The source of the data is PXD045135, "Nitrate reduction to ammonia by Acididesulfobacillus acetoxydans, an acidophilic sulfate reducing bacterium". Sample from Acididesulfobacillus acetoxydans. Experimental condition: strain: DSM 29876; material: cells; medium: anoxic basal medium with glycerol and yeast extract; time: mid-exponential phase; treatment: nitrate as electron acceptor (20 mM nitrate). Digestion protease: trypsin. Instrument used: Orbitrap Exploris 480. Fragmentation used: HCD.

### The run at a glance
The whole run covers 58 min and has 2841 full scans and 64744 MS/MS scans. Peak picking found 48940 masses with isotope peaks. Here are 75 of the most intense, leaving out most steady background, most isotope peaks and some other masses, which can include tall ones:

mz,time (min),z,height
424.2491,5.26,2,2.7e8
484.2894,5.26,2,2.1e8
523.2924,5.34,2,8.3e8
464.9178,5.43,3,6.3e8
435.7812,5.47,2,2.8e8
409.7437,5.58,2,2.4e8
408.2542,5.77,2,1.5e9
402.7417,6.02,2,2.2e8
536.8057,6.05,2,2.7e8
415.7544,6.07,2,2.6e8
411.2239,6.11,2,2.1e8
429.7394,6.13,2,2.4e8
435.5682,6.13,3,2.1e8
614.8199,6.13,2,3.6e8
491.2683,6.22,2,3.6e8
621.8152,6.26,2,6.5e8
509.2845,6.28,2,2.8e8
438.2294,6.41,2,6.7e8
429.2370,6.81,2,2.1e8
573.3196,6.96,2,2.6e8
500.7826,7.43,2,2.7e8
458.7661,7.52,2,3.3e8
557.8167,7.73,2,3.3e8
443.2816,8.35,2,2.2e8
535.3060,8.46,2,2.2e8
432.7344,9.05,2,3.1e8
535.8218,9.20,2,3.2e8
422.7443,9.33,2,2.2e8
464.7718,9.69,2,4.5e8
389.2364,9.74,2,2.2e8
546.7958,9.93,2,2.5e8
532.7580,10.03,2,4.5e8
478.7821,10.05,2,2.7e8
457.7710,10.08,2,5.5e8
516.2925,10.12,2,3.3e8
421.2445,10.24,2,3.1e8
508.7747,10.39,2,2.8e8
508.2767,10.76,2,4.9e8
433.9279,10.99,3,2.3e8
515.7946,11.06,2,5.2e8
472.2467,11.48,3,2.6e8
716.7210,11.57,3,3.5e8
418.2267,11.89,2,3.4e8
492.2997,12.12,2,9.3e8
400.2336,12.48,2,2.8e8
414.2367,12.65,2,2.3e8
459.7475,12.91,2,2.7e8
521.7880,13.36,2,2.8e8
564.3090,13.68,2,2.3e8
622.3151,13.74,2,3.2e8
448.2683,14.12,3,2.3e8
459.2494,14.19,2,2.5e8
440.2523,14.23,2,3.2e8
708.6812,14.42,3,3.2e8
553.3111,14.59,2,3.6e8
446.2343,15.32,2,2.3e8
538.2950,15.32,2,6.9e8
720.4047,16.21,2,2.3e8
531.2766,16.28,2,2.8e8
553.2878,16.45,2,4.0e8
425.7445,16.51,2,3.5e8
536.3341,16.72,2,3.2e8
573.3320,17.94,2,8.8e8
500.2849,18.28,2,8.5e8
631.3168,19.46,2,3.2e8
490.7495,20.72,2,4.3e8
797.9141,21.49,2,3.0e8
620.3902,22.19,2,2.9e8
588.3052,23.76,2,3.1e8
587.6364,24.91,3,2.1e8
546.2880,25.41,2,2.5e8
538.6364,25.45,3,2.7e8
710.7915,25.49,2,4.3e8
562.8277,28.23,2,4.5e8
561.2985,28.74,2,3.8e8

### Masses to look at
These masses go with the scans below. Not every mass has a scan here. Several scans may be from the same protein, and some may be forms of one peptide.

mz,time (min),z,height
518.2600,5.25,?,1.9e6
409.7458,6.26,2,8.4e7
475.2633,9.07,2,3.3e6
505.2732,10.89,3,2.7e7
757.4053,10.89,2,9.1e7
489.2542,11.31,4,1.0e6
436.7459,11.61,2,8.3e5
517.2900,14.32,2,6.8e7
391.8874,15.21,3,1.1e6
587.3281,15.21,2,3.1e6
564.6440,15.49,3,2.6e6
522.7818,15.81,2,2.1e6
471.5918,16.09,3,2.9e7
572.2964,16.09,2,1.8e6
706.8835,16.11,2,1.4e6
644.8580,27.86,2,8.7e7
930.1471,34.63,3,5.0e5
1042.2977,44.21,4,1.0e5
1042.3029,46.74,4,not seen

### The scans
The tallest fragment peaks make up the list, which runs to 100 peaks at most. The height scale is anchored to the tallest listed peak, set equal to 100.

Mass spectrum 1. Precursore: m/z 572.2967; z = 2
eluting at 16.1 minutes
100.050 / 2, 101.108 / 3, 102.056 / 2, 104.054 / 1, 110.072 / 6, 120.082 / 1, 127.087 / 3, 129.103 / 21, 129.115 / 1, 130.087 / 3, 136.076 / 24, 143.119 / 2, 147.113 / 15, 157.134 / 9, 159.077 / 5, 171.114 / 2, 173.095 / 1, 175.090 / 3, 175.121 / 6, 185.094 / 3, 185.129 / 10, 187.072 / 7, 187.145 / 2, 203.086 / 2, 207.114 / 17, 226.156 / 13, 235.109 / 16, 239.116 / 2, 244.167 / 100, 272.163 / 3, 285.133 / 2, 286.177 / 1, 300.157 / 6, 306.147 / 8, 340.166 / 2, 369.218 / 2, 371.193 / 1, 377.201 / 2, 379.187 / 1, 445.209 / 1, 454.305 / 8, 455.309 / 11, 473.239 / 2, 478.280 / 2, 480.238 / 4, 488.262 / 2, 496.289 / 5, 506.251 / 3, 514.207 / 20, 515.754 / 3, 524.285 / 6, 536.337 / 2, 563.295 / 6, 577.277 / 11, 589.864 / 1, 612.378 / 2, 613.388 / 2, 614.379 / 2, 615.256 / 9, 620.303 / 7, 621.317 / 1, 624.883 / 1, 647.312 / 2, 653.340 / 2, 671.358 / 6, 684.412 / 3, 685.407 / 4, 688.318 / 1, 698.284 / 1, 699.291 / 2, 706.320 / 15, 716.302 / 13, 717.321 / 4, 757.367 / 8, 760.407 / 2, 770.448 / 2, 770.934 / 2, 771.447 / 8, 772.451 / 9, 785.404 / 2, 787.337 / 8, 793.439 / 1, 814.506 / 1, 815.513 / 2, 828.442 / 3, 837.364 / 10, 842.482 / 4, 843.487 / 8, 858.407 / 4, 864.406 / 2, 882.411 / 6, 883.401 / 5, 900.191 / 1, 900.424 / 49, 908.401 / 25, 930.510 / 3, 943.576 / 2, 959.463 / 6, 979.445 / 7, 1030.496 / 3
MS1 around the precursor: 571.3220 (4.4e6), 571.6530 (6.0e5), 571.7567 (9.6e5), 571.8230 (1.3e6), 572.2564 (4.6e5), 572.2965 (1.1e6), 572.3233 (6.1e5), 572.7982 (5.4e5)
Interpretation: LATTHFNDPK
Confidence: 99%
From: Pyridoxal 5'-phosphate synthase subunit PdxS (pdxS, A0A8S0XAI0)
Peak labels: y1+ (147.113), y2+ (244.167), y4+ (473.239), y5+ (620.303), y6+ (757.367), y6++ (379.187), y7+ (858.407), y8+ (959.463), y8++ (480.238), y9+ (1030.496), y9++ (515.754), b2+ (185.129), b3+ (286.177), b5+ (524.285), b6+ (671.358), b7+ (785.404), b8+ (900.424), y1-H2O+ (129.103), y1-NH3+ (130.087), y2-H2O+ (226.156), b4-H2O+ (369.218), b6-H2O+ (653.340), b8-H2O+ (882.411), b8-NH3+ (883.401), a2+ (157.134), a5+ (496.289), precursor-H2O++ (563.295), int. AT (173.095), int. TH (239.116), int. HF (285.133), int. HFND (514.207), imm(K) (101.108), imm(H) (110.072), imm(F) (120.082)

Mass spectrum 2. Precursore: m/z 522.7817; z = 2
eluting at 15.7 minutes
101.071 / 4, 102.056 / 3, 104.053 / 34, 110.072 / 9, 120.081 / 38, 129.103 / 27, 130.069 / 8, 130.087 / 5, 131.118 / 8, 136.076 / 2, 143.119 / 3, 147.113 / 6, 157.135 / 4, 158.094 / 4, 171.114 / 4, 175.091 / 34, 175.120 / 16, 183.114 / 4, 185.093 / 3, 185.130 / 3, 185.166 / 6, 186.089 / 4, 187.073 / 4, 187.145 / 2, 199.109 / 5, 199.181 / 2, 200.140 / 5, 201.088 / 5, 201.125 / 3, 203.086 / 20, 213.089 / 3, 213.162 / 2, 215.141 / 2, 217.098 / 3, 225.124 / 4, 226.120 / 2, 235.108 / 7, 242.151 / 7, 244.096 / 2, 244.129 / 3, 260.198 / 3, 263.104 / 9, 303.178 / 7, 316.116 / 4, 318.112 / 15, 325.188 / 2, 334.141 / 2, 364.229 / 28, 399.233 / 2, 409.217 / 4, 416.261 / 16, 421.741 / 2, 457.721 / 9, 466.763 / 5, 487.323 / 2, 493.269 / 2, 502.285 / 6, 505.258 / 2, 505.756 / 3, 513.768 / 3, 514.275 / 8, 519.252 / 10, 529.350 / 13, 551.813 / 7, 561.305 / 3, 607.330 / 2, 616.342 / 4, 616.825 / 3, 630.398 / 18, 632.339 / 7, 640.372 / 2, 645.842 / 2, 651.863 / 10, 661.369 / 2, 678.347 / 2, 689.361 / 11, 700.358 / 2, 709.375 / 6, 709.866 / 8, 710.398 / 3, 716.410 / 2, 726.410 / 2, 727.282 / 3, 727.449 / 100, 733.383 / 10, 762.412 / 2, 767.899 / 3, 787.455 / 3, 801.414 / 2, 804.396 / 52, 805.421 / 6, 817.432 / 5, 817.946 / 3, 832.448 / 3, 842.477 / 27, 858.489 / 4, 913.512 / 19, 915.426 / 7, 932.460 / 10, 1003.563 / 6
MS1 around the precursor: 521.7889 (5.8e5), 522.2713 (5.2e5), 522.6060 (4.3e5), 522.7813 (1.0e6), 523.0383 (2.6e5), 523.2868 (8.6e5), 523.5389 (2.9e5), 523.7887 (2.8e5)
Interpretation: MADPTIIQR
Confidence: 99%
From: Pyridoxal 5'-phosphate synthase subunit PdxS (pdxS, A0A8S0XAI0)
Peak labels: y1+ (175.120), y2+ (303.178), y3+ (416.261), y4+ (529.350), y5+ (630.398), y6+ (727.449), y6++ (364.229), y7+ (842.477), y7++ (421.741), y8+ (913.512), b2+ (203.086), b3+ (318.112), y1-NH3+ (158.094), y3-NH3+ (399.233), a2+ (175.091), precursor-H2O++ (513.768), precursor-NH3++ (514.275), int. PT-CO (171.114), int. DP-CO (185.093), int. AD (187.073), int. TI-CO (187.145), int. PT (199.109), int. DP (213.089), int. TI (215.141), int. IQ (242.151), imm(Q) (101.071), imm(M) (104.053)

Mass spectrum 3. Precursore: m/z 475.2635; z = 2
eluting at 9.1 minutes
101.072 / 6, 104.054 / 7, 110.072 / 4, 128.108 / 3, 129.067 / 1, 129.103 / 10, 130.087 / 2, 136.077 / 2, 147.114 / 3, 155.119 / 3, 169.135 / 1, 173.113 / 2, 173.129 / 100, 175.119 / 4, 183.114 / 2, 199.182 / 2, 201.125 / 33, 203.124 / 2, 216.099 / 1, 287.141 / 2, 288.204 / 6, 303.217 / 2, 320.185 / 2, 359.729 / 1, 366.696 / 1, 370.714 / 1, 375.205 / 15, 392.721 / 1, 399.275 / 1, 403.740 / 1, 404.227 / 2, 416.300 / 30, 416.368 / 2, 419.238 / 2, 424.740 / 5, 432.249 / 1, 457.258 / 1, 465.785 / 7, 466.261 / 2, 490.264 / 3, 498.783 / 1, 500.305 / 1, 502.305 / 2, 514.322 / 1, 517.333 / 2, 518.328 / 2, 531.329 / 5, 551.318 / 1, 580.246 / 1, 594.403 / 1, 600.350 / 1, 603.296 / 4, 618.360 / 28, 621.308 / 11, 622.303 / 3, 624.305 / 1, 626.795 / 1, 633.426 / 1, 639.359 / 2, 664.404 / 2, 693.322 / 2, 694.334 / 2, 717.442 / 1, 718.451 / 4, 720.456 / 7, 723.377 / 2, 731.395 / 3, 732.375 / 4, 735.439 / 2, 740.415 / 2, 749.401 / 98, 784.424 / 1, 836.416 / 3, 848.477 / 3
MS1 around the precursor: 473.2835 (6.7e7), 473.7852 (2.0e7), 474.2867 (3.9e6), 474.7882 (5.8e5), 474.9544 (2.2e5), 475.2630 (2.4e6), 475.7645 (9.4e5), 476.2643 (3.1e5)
Interpretation: TVMSDIRK
Confidence: 99%
From: Pyridoxal 5'-phosphate synthase subunit PdxS (pdxS, A0A8S0XAI0)
Peak labels: y1+ (147.114), y2+ (303.217), y3+ (416.300), y4+ (531.329), y5+ (618.360), y6+ (749.401), y6++ (375.205), y7+ (848.477), y7++ (424.740), b2+ (201.125), y1-H2O+ (129.103), y1-NH3+ (130.087), y3-NH3+ (399.275), y5-H2O+ (600.350), y6-H2O+ (731.395), y6-NH3+ (732.375), y6-NH3++ (366.696), b2-H2O+ (183.114), a2+ (173.129), precursor-H2O++ (466.261), imm(M) (104.054)

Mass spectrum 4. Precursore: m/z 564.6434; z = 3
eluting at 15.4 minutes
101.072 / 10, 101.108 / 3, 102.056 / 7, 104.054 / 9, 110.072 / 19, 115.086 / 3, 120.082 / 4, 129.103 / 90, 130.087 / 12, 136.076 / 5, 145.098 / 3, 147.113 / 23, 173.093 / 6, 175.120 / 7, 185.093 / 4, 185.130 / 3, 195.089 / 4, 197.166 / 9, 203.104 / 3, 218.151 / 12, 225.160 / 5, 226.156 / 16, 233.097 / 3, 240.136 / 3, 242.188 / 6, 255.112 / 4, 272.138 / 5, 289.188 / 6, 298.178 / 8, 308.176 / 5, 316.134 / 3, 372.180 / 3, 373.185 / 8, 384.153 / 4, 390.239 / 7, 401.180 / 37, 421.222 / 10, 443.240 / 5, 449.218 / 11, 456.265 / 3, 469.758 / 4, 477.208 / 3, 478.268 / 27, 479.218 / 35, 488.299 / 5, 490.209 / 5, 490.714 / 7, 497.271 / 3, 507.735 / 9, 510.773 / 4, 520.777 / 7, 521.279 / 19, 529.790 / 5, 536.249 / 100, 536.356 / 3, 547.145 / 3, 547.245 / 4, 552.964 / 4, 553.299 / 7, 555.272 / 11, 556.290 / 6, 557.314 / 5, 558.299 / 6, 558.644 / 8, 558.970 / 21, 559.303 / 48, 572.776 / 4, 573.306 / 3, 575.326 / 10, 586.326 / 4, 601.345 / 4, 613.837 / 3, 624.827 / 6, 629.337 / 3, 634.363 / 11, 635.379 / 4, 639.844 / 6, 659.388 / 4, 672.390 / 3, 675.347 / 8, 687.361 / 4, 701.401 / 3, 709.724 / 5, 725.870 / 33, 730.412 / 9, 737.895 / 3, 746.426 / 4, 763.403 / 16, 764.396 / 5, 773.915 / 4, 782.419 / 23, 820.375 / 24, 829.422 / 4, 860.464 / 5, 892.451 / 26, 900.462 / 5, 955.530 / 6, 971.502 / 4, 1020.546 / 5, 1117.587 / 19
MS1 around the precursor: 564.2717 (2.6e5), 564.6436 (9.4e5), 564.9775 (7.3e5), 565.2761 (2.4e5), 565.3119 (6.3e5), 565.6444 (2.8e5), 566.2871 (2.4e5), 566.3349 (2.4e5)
Interpretation: KLTTMPKEELMTAAK
Confidence: 99%
From: Pyridoxal 5'-phosphate synthase subunit PdxS (pdxS, A0A8S0XAI0)
Peak labels: y1+ (147.113), y2+ (218.151), y3+ (289.188), y3++ (145.098), y4+ (390.239), y5+ (521.279), y6+ (634.363), y7+ (763.403), y8+ (892.451), y9+ (1020.546), y9++ (510.773), y10+ (1117.587), y10++ (559.303), y11++ (624.827), y12++ (675.347), y13++ (725.870), y14++ (782.419), b2+ (242.188), b5+ (575.326), b9++ (529.790), b10++ (586.326), b13++ (737.895), y1-H2O+ (129.103), y1-NH3+ (130.087), b2-NH3+ (225.160), b5-H2O+ (557.314), b5-NH3+ (558.299), b8-H2O++ (456.265), b9-H2O++ (520.777), b14-H2O++ (764.396), a1+ (101.108), precursor-H2O+++ (558.644), precursor-NH3+++ (558.970), int. EEL (372.180), imm(E) (102.056), imm(M) (104.054)

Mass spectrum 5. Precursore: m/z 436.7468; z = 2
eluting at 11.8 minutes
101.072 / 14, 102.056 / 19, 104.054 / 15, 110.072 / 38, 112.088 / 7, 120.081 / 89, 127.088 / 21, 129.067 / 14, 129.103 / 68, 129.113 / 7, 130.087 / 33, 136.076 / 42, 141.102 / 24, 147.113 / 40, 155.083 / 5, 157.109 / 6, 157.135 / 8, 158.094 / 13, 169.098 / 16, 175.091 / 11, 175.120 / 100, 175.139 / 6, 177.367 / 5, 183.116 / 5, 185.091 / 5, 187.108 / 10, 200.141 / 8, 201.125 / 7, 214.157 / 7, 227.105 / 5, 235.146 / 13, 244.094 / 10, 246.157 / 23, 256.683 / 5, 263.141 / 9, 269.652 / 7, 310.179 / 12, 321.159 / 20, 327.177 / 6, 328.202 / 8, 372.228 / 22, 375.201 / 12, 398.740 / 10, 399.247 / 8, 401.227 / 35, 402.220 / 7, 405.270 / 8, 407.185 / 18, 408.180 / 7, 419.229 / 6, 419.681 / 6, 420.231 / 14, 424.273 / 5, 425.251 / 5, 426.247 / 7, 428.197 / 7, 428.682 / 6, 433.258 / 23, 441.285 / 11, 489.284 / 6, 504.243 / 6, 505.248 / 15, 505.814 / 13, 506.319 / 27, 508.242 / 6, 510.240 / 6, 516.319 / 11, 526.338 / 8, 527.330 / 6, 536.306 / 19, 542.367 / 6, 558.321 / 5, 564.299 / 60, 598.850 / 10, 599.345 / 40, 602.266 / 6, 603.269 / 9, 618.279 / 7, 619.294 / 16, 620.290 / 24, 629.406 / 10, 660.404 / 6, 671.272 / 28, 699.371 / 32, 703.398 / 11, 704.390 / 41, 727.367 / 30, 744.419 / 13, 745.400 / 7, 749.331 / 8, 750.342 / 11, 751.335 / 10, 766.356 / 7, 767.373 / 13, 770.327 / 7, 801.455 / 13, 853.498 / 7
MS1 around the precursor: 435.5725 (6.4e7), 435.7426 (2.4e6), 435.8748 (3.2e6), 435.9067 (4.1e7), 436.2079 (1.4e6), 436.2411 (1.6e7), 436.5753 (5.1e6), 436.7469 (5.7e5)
Interpretation: AGDLNAALK
Confidence: 90%
From: 4-hydroxy-tetrahydrodipicolinate synthase (DEACI_0065, A0A8S0X1D2)
Peak labels: y1+ (147.113), y5+ (516.319), y6+ (629.406), y7+ (744.419), y8+ (801.455), y8++ (401.227), b2+ (129.067), b3+ (244.094), y1-H2O+ (129.103), y1-NH3+ (130.087), a2+ (101.072)
Apparently also in the isolation window: AKQIVFNEEAR/3 at m/z 435.57, with y1+ (175.120), b2+ (200.141), y2+ (246.157), b3+ (328.202), y3+ (375.201), b4+ (441.285), y4+ (504.243)

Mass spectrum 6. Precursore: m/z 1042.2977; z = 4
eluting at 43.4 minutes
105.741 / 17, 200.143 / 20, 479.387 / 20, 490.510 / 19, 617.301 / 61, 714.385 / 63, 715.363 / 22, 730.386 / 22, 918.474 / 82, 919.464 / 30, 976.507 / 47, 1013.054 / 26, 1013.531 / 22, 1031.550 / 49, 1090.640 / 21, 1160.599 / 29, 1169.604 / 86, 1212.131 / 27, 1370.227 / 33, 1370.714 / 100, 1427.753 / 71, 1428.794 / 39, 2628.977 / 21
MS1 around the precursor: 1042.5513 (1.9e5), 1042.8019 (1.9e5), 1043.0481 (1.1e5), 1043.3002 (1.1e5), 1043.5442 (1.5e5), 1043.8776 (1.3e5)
Interpretation: AVVLATTHFNDPKTLADISKDLGEAMPGLEISTIAENQR
Confidence: 60%
From: Pyridoxal 5'-phosphate synthase subunit PdxS (pdxS, A0A8S0XAI0), if the peptide is right
Peak labels: y5+ (617.301), y6+ (730.386), y8+ (918.474), y9+ (1031.550), y10+ (1160.599), y13+ (1427.753), y13++ (714.385), b11+ (1169.604), b26++ (1370.227), y9-H2O+ (1013.531)

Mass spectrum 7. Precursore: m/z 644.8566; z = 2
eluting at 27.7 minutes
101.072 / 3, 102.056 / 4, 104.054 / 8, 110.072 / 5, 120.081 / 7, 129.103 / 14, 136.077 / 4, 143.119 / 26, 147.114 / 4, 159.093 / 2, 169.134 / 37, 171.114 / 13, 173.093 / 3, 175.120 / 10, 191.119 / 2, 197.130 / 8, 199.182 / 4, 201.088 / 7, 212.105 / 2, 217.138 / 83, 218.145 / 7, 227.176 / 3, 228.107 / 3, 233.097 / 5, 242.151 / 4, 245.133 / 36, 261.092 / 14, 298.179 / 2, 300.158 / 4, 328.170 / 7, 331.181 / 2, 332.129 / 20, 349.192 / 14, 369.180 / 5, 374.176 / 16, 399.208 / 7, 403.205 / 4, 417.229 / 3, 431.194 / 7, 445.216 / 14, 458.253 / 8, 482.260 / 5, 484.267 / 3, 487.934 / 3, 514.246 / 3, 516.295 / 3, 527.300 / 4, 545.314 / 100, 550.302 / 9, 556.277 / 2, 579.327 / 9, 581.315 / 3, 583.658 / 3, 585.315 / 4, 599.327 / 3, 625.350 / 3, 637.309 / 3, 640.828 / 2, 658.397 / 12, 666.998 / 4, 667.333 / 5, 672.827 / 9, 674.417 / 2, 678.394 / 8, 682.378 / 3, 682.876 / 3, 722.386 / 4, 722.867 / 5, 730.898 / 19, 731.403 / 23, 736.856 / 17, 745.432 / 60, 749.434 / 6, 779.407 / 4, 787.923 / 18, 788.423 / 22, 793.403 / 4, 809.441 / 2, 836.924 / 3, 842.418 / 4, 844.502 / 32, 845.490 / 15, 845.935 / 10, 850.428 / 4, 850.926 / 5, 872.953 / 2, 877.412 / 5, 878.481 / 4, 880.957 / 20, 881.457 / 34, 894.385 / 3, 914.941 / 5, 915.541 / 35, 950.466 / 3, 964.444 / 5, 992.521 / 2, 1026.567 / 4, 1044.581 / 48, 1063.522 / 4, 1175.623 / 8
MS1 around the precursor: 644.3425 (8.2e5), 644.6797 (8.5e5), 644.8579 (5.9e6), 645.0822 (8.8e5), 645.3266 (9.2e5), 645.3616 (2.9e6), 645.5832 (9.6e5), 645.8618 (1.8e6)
Interpretation: IMEAVSIPVMAK
Confidence: 99%
From: Pyridoxal 5'-phosphate synthase subunit PdxS (pdxS, A0A8S0XAI0)
Peak labels: y1+ (147.114), y3+ (349.192), y5+ (545.314), y6+ (658.397), y7+ (745.432), y8+ (844.502), y9+ (915.541), y10+ (1044.581), y11+ (1175.623), b2+ (245.133), b3+ (374.176), b4+ (445.216), y1-H2O+ (129.103), y3-H2O+ (331.181), y10-H2O+ (1026.567), a2+ (217.138), int. AV-CO (143.119), int. PV-CO (169.134), int. AV (171.114), int. EA-CO (173.093), int. PV (197.130), int. EA (201.088), int. ME-CO (233.097), int. ME (261.092), int. SIP (298.179), int. EAV (300.158), int. PVM (328.170), int. MEA (332.129), int. PVMA (399.208), imm(E) (102.056), imm(M) (104.054)
Apparently also in the isolation window: PIRPDERDYMAQINEAKEFVR/4 at m/z 645.08, with y1+ (175.120), y4+ (550.302), b5+ (579.327), y5+ (678.394), y6+ (749.434), y7+ (878.481), y8+ (992.521)

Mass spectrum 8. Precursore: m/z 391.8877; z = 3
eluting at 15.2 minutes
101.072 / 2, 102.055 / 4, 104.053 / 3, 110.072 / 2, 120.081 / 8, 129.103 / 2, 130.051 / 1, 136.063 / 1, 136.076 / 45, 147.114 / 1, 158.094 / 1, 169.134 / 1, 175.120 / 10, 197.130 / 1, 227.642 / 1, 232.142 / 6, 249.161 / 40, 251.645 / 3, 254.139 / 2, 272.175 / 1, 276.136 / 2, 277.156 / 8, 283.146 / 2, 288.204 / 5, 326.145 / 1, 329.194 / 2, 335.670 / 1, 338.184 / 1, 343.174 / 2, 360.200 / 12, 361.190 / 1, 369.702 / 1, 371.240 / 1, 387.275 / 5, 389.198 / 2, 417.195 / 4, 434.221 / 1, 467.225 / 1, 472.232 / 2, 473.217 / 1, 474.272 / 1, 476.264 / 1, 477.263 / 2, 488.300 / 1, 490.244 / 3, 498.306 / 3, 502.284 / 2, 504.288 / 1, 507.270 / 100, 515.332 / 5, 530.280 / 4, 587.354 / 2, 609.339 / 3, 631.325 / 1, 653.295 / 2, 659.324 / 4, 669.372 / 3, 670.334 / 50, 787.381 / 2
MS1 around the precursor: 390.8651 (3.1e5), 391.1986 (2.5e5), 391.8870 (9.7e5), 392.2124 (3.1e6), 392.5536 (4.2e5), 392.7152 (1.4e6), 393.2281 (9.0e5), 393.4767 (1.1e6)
Interpretation: MREIEQVIR
Confidence: 90%
From: DNA polymerase III subunit delta (DEACI_0012, A0A8S0X2P7)
Peak labels: y1+ (175.120), y2+ (288.204), y3+ (387.275), y4+ (515.332), b3+ (417.195), b4+ (530.280), b5+ (659.324), b6+ (787.381), y1-NH3+ (158.094), y4-NH3+ (498.306), b2-NH3++ (136.063), a3+ (389.198), a4+ (502.284), a5+ (631.325), imm(Q) (101.072), imm(E) (102.055), imm(M) (104.053)

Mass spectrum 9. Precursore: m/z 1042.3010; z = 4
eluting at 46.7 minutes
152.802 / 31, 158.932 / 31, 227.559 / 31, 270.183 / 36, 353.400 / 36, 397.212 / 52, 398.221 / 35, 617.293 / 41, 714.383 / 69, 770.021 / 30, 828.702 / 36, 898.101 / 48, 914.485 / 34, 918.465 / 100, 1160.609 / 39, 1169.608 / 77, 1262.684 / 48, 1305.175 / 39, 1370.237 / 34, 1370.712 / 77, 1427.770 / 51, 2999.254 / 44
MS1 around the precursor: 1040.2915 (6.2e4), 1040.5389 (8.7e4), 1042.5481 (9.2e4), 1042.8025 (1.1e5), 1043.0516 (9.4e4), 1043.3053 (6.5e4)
Interpretation: AVVLATTHFNDPKTLADISKDLGEAMPGLEISTIAENQR
Confidence: 60%
From: Pyridoxal 5'-phosphate synthase subunit PdxS (pdxS, A0A8S0XAI0), if the peptide is right
Peak labels: y5+ (617.293), y8+ (918.465), y10+ (1160.609), y13+ (1427.770), y13++ (714.383), b3+ (270.183), b11+ (1169.608), b26++ (1370.237), int. PGLE (397.212)

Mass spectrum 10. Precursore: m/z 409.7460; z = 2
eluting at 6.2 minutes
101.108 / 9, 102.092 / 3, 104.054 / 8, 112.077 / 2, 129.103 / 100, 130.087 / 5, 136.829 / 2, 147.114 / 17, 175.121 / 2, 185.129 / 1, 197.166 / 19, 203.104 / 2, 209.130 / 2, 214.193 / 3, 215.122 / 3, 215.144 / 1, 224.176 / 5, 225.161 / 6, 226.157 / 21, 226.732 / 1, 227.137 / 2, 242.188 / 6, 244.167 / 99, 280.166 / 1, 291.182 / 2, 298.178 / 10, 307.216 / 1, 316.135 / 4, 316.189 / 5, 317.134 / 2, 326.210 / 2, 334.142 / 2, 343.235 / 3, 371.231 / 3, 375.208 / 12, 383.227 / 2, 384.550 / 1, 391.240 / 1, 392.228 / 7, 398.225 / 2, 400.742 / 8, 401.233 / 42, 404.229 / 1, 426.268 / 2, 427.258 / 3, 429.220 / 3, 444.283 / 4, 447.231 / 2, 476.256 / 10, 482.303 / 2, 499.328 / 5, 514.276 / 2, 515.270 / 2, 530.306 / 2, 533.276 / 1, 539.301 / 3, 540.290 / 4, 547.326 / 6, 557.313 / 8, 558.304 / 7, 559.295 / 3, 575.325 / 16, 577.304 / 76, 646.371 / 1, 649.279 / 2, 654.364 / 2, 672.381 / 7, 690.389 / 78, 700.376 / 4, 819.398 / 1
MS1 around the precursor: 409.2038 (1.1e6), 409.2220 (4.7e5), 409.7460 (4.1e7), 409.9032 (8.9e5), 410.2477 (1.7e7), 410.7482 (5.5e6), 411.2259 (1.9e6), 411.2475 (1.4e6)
Against scan 4, this peptide measures about 873.43 Da lighter. Recurring here: that scan's b2+, b5+ and y1+.
Interpretation: KLTTMPK
Confidence: 99%
From: Pyridoxal 5'-phosphate synthase subunit PdxS (pdxS, A0A8S0XAI0)
Peak labels: y1+ (147.114), y2+ (244.167), y3+ (375.208), y4+ (476.256), y5+ (577.304), y6+ (690.389), b2+ (242.188), b3+ (343.235), b4+ (444.283), b5+ (575.325), b6+ (672.381), y1-H2O+ (129.103), y1-NH3+ (130.087), y2-H2O+ (226.157), y2-NH3+ (227.137), y5-H2O+ (559.295), b2-H2O+ (224.176), b2-NH3+ (225.161), b3-NH3+ (326.210), b4-NH3+ (427.258), b5-H2O+ (557.313), b5-NH3+ (558.304), b6-H2O+ (654.364), a1+ (101.108), a2+ (214.193), precursor-H2O++ (400.742), precursor-NH3++ (401.233), int. TT (203.104), int. LTT-H2O (298.178), int. TTM-H2O (316.135), int. LTT (316.189), int. TTM (334.142), int. LTTM (447.231), imm(M) (104.054)

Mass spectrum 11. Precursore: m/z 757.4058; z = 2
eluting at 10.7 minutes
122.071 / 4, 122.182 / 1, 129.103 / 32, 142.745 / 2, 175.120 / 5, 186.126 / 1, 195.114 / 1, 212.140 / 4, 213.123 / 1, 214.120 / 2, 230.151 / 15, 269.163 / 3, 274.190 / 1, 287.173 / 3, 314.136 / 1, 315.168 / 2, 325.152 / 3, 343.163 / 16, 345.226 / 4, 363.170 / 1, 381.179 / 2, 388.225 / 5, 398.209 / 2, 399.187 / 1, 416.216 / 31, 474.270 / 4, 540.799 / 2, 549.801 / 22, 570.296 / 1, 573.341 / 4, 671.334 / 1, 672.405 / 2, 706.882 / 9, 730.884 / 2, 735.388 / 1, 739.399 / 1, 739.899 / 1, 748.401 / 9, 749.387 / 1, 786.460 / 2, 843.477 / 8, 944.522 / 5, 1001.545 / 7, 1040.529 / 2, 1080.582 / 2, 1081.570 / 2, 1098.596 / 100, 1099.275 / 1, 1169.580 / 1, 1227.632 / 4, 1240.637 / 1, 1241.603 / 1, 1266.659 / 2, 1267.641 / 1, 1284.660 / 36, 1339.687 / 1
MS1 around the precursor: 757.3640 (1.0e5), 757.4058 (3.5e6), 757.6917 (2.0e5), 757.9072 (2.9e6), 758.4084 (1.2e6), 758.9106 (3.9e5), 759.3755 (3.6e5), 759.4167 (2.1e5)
Interpretation: TKGEPGTGNVVEAVR
Confidence: 99%
From: Pyridoxal 5'-phosphate synthase subunit PdxS (pdxS, A0A8S0XAI0)
Peak labels: y1+ (175.120), y2+ (274.190), y3+ (345.226), y4+ (474.270), y5+ (573.341), y6+ (672.405), y7+ (786.460), y8+ (843.477), y9+ (944.522), y10+ (1001.545), y11+ (1098.596), y11++ (549.801), y12+ (1227.632), y13+ (1284.660), y14++ (706.882), b2+ (230.151), b3+ (287.173), b4+ (416.216), b6+ (570.296), b7+ (671.334), b11+ (1040.529), b12+ (1169.580), b13+ (1240.637), b14+ (1339.687), y11-H2O+ (1080.582), y11-NH3+ (1081.570), y11-H2O++ (540.799), y13-H2O+ (1266.659), y13-NH3+ (1267.641), b2-H2O+ (212.140), b2-NH3+ (213.123), b3-H2O+ (269.163), b4-H2O+ (398.209), b4-NH3+ (399.187), a4+ (388.225), precursor-H2O++ (748.401), int. KG (186.126), int. NV (214.120), int. KGE (315.168)

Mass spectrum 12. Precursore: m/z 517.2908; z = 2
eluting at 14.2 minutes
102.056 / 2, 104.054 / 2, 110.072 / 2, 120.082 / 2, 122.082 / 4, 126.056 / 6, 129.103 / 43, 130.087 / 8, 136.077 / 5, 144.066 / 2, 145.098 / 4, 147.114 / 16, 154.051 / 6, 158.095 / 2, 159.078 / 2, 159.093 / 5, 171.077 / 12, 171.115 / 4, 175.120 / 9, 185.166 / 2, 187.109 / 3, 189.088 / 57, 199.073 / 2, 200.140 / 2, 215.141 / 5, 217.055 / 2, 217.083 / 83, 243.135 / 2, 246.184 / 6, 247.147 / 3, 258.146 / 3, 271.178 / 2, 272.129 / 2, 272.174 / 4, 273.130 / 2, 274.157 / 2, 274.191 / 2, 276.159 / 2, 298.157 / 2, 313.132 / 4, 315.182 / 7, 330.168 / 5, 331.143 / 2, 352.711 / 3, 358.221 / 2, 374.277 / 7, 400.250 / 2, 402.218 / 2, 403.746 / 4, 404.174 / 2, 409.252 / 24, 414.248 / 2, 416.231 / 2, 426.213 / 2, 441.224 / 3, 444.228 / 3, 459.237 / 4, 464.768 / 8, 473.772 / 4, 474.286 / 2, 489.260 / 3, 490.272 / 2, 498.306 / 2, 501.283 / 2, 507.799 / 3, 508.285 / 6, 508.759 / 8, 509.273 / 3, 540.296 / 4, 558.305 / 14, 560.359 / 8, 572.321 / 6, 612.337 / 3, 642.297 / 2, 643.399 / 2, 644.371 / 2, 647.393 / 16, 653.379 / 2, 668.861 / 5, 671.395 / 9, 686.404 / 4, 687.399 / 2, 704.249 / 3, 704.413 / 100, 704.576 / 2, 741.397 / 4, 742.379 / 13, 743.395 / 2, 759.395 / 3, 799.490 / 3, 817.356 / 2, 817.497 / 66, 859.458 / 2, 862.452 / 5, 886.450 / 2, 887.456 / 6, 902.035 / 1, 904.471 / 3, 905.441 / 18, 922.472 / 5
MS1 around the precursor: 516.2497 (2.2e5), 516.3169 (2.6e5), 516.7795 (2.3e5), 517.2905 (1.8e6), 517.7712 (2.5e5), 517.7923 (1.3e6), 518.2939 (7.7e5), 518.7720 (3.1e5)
Interpretation: SEIGSWKVK
Confidence: 99%
From: Pyridoxal 5'-phosphate synthase subunit PdxS (pdxS, A0A8S0XAI0)
Peak labels: y1+ (147.114), y2+ (246.184), y3+ (374.277), y4+ (560.359), y5+ (647.393), y6+ (704.413), y6++ (352.711), y7+ (817.497), y7++ (409.252), y8++ (473.772), b2+ (217.083), b3+ (330.168), y1-H2O+ (129.103), y1-NH3+ (130.087), y6-H2O+ (686.404), y7-H2O+ (799.490), y7-H2O++ (400.250), y8-H2O++ (464.768), b2-H2O+ (199.073), b6-H2O+ (642.297), a2+ (189.088), precursor-H2O++ (508.285), int. IG (171.115), int. EI-CO (215.141), int. EI (243.135), int. IGS (258.146), int. GSW-H2O (313.132), int. WK (315.182), int. GSW (331.143), int. SWK (402.218), int. IGSW (444.228), int. GSWK (459.237), int. SWKV (501.283), imm(E) (102.056), imm(W) (159.093)

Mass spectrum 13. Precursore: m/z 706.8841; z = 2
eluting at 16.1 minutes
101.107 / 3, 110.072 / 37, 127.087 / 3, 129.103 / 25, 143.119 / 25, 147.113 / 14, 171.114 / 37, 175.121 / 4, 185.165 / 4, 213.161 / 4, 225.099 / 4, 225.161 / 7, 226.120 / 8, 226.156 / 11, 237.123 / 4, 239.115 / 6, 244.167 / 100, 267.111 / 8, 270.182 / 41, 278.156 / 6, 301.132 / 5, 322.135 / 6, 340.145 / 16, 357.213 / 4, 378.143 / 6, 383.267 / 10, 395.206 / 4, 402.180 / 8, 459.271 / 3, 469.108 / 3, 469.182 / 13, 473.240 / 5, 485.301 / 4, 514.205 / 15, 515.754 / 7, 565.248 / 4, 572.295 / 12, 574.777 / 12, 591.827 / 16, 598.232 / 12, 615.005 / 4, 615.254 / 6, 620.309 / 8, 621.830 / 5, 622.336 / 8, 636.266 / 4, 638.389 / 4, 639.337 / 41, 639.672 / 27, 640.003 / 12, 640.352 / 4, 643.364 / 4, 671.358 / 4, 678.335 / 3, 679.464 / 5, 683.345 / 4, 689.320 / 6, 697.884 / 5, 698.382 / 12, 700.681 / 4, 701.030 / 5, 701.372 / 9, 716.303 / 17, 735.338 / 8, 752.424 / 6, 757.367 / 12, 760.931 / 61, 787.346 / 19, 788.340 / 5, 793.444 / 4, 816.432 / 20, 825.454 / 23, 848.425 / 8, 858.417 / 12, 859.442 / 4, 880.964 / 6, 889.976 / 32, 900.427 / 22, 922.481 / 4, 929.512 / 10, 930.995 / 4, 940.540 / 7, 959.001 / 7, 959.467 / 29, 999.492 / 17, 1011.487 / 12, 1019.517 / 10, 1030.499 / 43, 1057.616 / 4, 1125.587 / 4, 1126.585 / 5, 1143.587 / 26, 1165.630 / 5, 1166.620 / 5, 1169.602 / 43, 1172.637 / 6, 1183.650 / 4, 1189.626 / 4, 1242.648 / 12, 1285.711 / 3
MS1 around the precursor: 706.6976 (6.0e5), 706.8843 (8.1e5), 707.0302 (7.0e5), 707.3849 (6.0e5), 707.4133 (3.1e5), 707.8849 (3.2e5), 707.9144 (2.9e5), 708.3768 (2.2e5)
Against scan 1, this peptide measures about 269.17 Da heavier. The two peak together, so the shorter may have broken off the longer in the ion source. The peaks in common include scan 1's y2+, y4+, y5+, y6+, y7+, y8+, y9+ and y9++. Moved by the same mass: scan 1's b6+ to 940.540 (b9+ here), b8+ to 1169.602 (b11+ here).
Interpretation: AVVLATTHFNDPK
Confidence: 99%
From: Pyridoxal 5'-phosphate synthase subunit PdxS (pdxS, A0A8S0XAI0)
Peak labels: y1+ (147.113), y2+ (244.167), y4+ (473.240), y5+ (620.309), y6+ (757.367), y7+ (858.417), y8+ (959.467), y9+ (1030.499), y9++ (515.754), y10+ (1143.587), y10++ (572.295), y11+ (1242.648), y11++ (621.830), y12++ (671.358), b2+ (171.114), b3+ (270.182), b4+ (383.267), b9+ (940.540), b11+ (1169.602), y1-H2O+ (129.103), y2-H2O+ (226.156), y10-H2O+ (1125.587), b7-H2O+ (638.389), a2+ (143.119), precursor-H2O++ (697.884), int. VL-CO (185.165), int. VL (213.161), int. TH (239.115), int. HFND (514.205), imm(K) (101.107), imm(H) (110.072), y10-H2O+ M+1 (1126.585)

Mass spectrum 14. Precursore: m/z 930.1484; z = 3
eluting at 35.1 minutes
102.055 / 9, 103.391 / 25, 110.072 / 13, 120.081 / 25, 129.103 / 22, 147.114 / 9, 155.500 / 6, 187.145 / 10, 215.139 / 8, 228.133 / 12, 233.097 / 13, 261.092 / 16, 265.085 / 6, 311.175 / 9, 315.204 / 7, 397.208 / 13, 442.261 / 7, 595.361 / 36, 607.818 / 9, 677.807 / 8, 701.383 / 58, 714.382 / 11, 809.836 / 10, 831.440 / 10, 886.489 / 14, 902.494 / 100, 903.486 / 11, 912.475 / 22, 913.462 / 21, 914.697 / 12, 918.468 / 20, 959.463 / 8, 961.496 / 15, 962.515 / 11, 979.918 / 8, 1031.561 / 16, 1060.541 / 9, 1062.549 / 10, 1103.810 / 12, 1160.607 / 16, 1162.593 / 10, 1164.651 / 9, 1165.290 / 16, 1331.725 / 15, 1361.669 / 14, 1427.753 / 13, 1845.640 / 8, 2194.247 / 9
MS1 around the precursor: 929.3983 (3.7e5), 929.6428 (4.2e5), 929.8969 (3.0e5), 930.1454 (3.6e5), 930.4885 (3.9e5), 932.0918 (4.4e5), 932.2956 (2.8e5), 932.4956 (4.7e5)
Interpretation: TLADISKDLGEAM(ox)PGLEISTIAENQR
Confidence: 90%
From: Pyridoxal 5'-phosphate synthase subunit PdxS (pdxS, A0A8S0XAI0)
Peak labels: y7+ (831.440), y8+ (918.468), y9+ (1031.561), y10+ (1160.607), y13+ (1427.753), y13++ (714.382), b2+ (215.139), b12++ (607.818), b13+ (1361.669), a2+ (187.145), imm(E) (102.055)

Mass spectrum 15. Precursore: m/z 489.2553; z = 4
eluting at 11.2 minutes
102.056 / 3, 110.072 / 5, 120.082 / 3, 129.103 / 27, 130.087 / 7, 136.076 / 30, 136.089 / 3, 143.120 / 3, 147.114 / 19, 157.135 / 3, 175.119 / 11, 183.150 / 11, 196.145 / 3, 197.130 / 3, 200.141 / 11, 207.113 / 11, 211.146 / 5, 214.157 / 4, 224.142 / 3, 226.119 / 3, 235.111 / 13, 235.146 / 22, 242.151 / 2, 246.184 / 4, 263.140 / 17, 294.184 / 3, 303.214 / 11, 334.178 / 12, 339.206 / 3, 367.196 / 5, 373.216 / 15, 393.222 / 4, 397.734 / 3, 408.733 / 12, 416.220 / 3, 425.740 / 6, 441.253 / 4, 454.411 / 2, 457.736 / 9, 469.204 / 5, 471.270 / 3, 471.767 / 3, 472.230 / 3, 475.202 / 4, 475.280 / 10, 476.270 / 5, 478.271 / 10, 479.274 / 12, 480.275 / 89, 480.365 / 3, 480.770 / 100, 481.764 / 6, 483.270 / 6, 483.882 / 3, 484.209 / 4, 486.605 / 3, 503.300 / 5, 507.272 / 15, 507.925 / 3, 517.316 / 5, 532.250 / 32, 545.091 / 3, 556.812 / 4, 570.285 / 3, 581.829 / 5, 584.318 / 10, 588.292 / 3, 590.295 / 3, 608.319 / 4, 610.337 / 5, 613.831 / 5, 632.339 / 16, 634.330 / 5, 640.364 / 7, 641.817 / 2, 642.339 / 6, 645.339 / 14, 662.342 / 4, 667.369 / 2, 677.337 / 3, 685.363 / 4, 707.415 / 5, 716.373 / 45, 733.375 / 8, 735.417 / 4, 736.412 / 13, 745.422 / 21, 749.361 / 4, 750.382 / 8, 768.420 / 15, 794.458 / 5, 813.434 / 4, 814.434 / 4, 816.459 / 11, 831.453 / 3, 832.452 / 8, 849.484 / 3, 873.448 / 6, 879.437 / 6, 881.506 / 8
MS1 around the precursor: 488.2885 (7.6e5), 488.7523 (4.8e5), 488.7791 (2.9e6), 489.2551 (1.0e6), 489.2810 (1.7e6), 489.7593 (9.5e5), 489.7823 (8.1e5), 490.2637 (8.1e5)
Against scan 11, the neutral mass is about 440.20 Da heavier. Shared peaks include scan 11's b4+, b6+ and y1+.
Interpretation: TKGEPGTGNVVEAVRHM(ox)R
Confidence: 90%
From: Pyridoxal 5'-phosphate synthase subunit PdxS (pdxS, A0A8S0XAI0)
Peak labels: y1+ (175.119), y6++ (393.222), y7++ (457.736), y8++ (507.272), y9++ (556.812), y10++ (613.831), y11++ (642.339), b4+ (416.220), b6+ (570.285), y7-CH4SO++ (425.740), y10-CH4SO++ (581.829), y11-CH4SO++ (610.337), imm(E) (102.056), imm(H) (110.072)

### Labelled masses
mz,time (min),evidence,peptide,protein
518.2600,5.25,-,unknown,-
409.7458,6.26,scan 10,KLTTMPK,pdxS
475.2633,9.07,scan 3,TVMSDIRK,pdxS
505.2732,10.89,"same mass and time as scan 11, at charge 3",TKGEPGTGNVVEAVR,pdxS
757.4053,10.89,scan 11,TKGEPGTGNVVEAVR,pdxS
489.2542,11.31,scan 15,TKGEPGTGNVVEAVRHM(ox)R,pdxS
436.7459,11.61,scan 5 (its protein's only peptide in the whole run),AGDLNAALK,4-hydroxy-tetrahydrodipicolinate synthase (A0A8S0X1D2) (rests on one peptide)
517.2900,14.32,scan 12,SEIGSWKVK,pdxS
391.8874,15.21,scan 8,MREIEQVIR,DNA polymerase III subunit delta (A0A8S0X2P7)
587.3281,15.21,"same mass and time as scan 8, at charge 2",MREIEQVIR,DNA polymerase III subunit delta (A0A8S0X2P7)
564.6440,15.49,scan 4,KLTTMPKEELMTAAK,pdxS
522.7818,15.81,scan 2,MADPTIIQR,pdxS
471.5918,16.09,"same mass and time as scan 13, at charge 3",AVVLATTHFNDPK,pdxS
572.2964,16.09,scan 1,LATTHFNDPK,pdxS
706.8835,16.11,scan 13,AVVLATTHFNDPK,pdxS
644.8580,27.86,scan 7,IMEAVSIPVMAK,pdxS
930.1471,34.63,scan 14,TLADISKDLGEAM(ox)PGLEISTIAENQR,pdxS
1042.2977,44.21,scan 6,AVVLATTHFNDPKTLADISKDLGEAMPGLEISTIAENQR (uncertain),"pdxS, if the peptide is right"
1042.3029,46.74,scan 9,AVVLATTHFNDPKTLADISKDLGEAMPGLEISTIAENQR (uncertain),"pdxS, if the peptide is right"

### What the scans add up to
- Scans 1, 2, 3, 4, 7, 10, 11, 12, 13, 14 and 15: 11 peptides of Pyridoxal 5'-phosphate synthase subunit PdxS (pdxS, A0A8S0XAI0). These scans cover residues 2-10, 61-81, 148-187 and 250-288 of its 294 residues. Scans 6 and 9 may belong here too.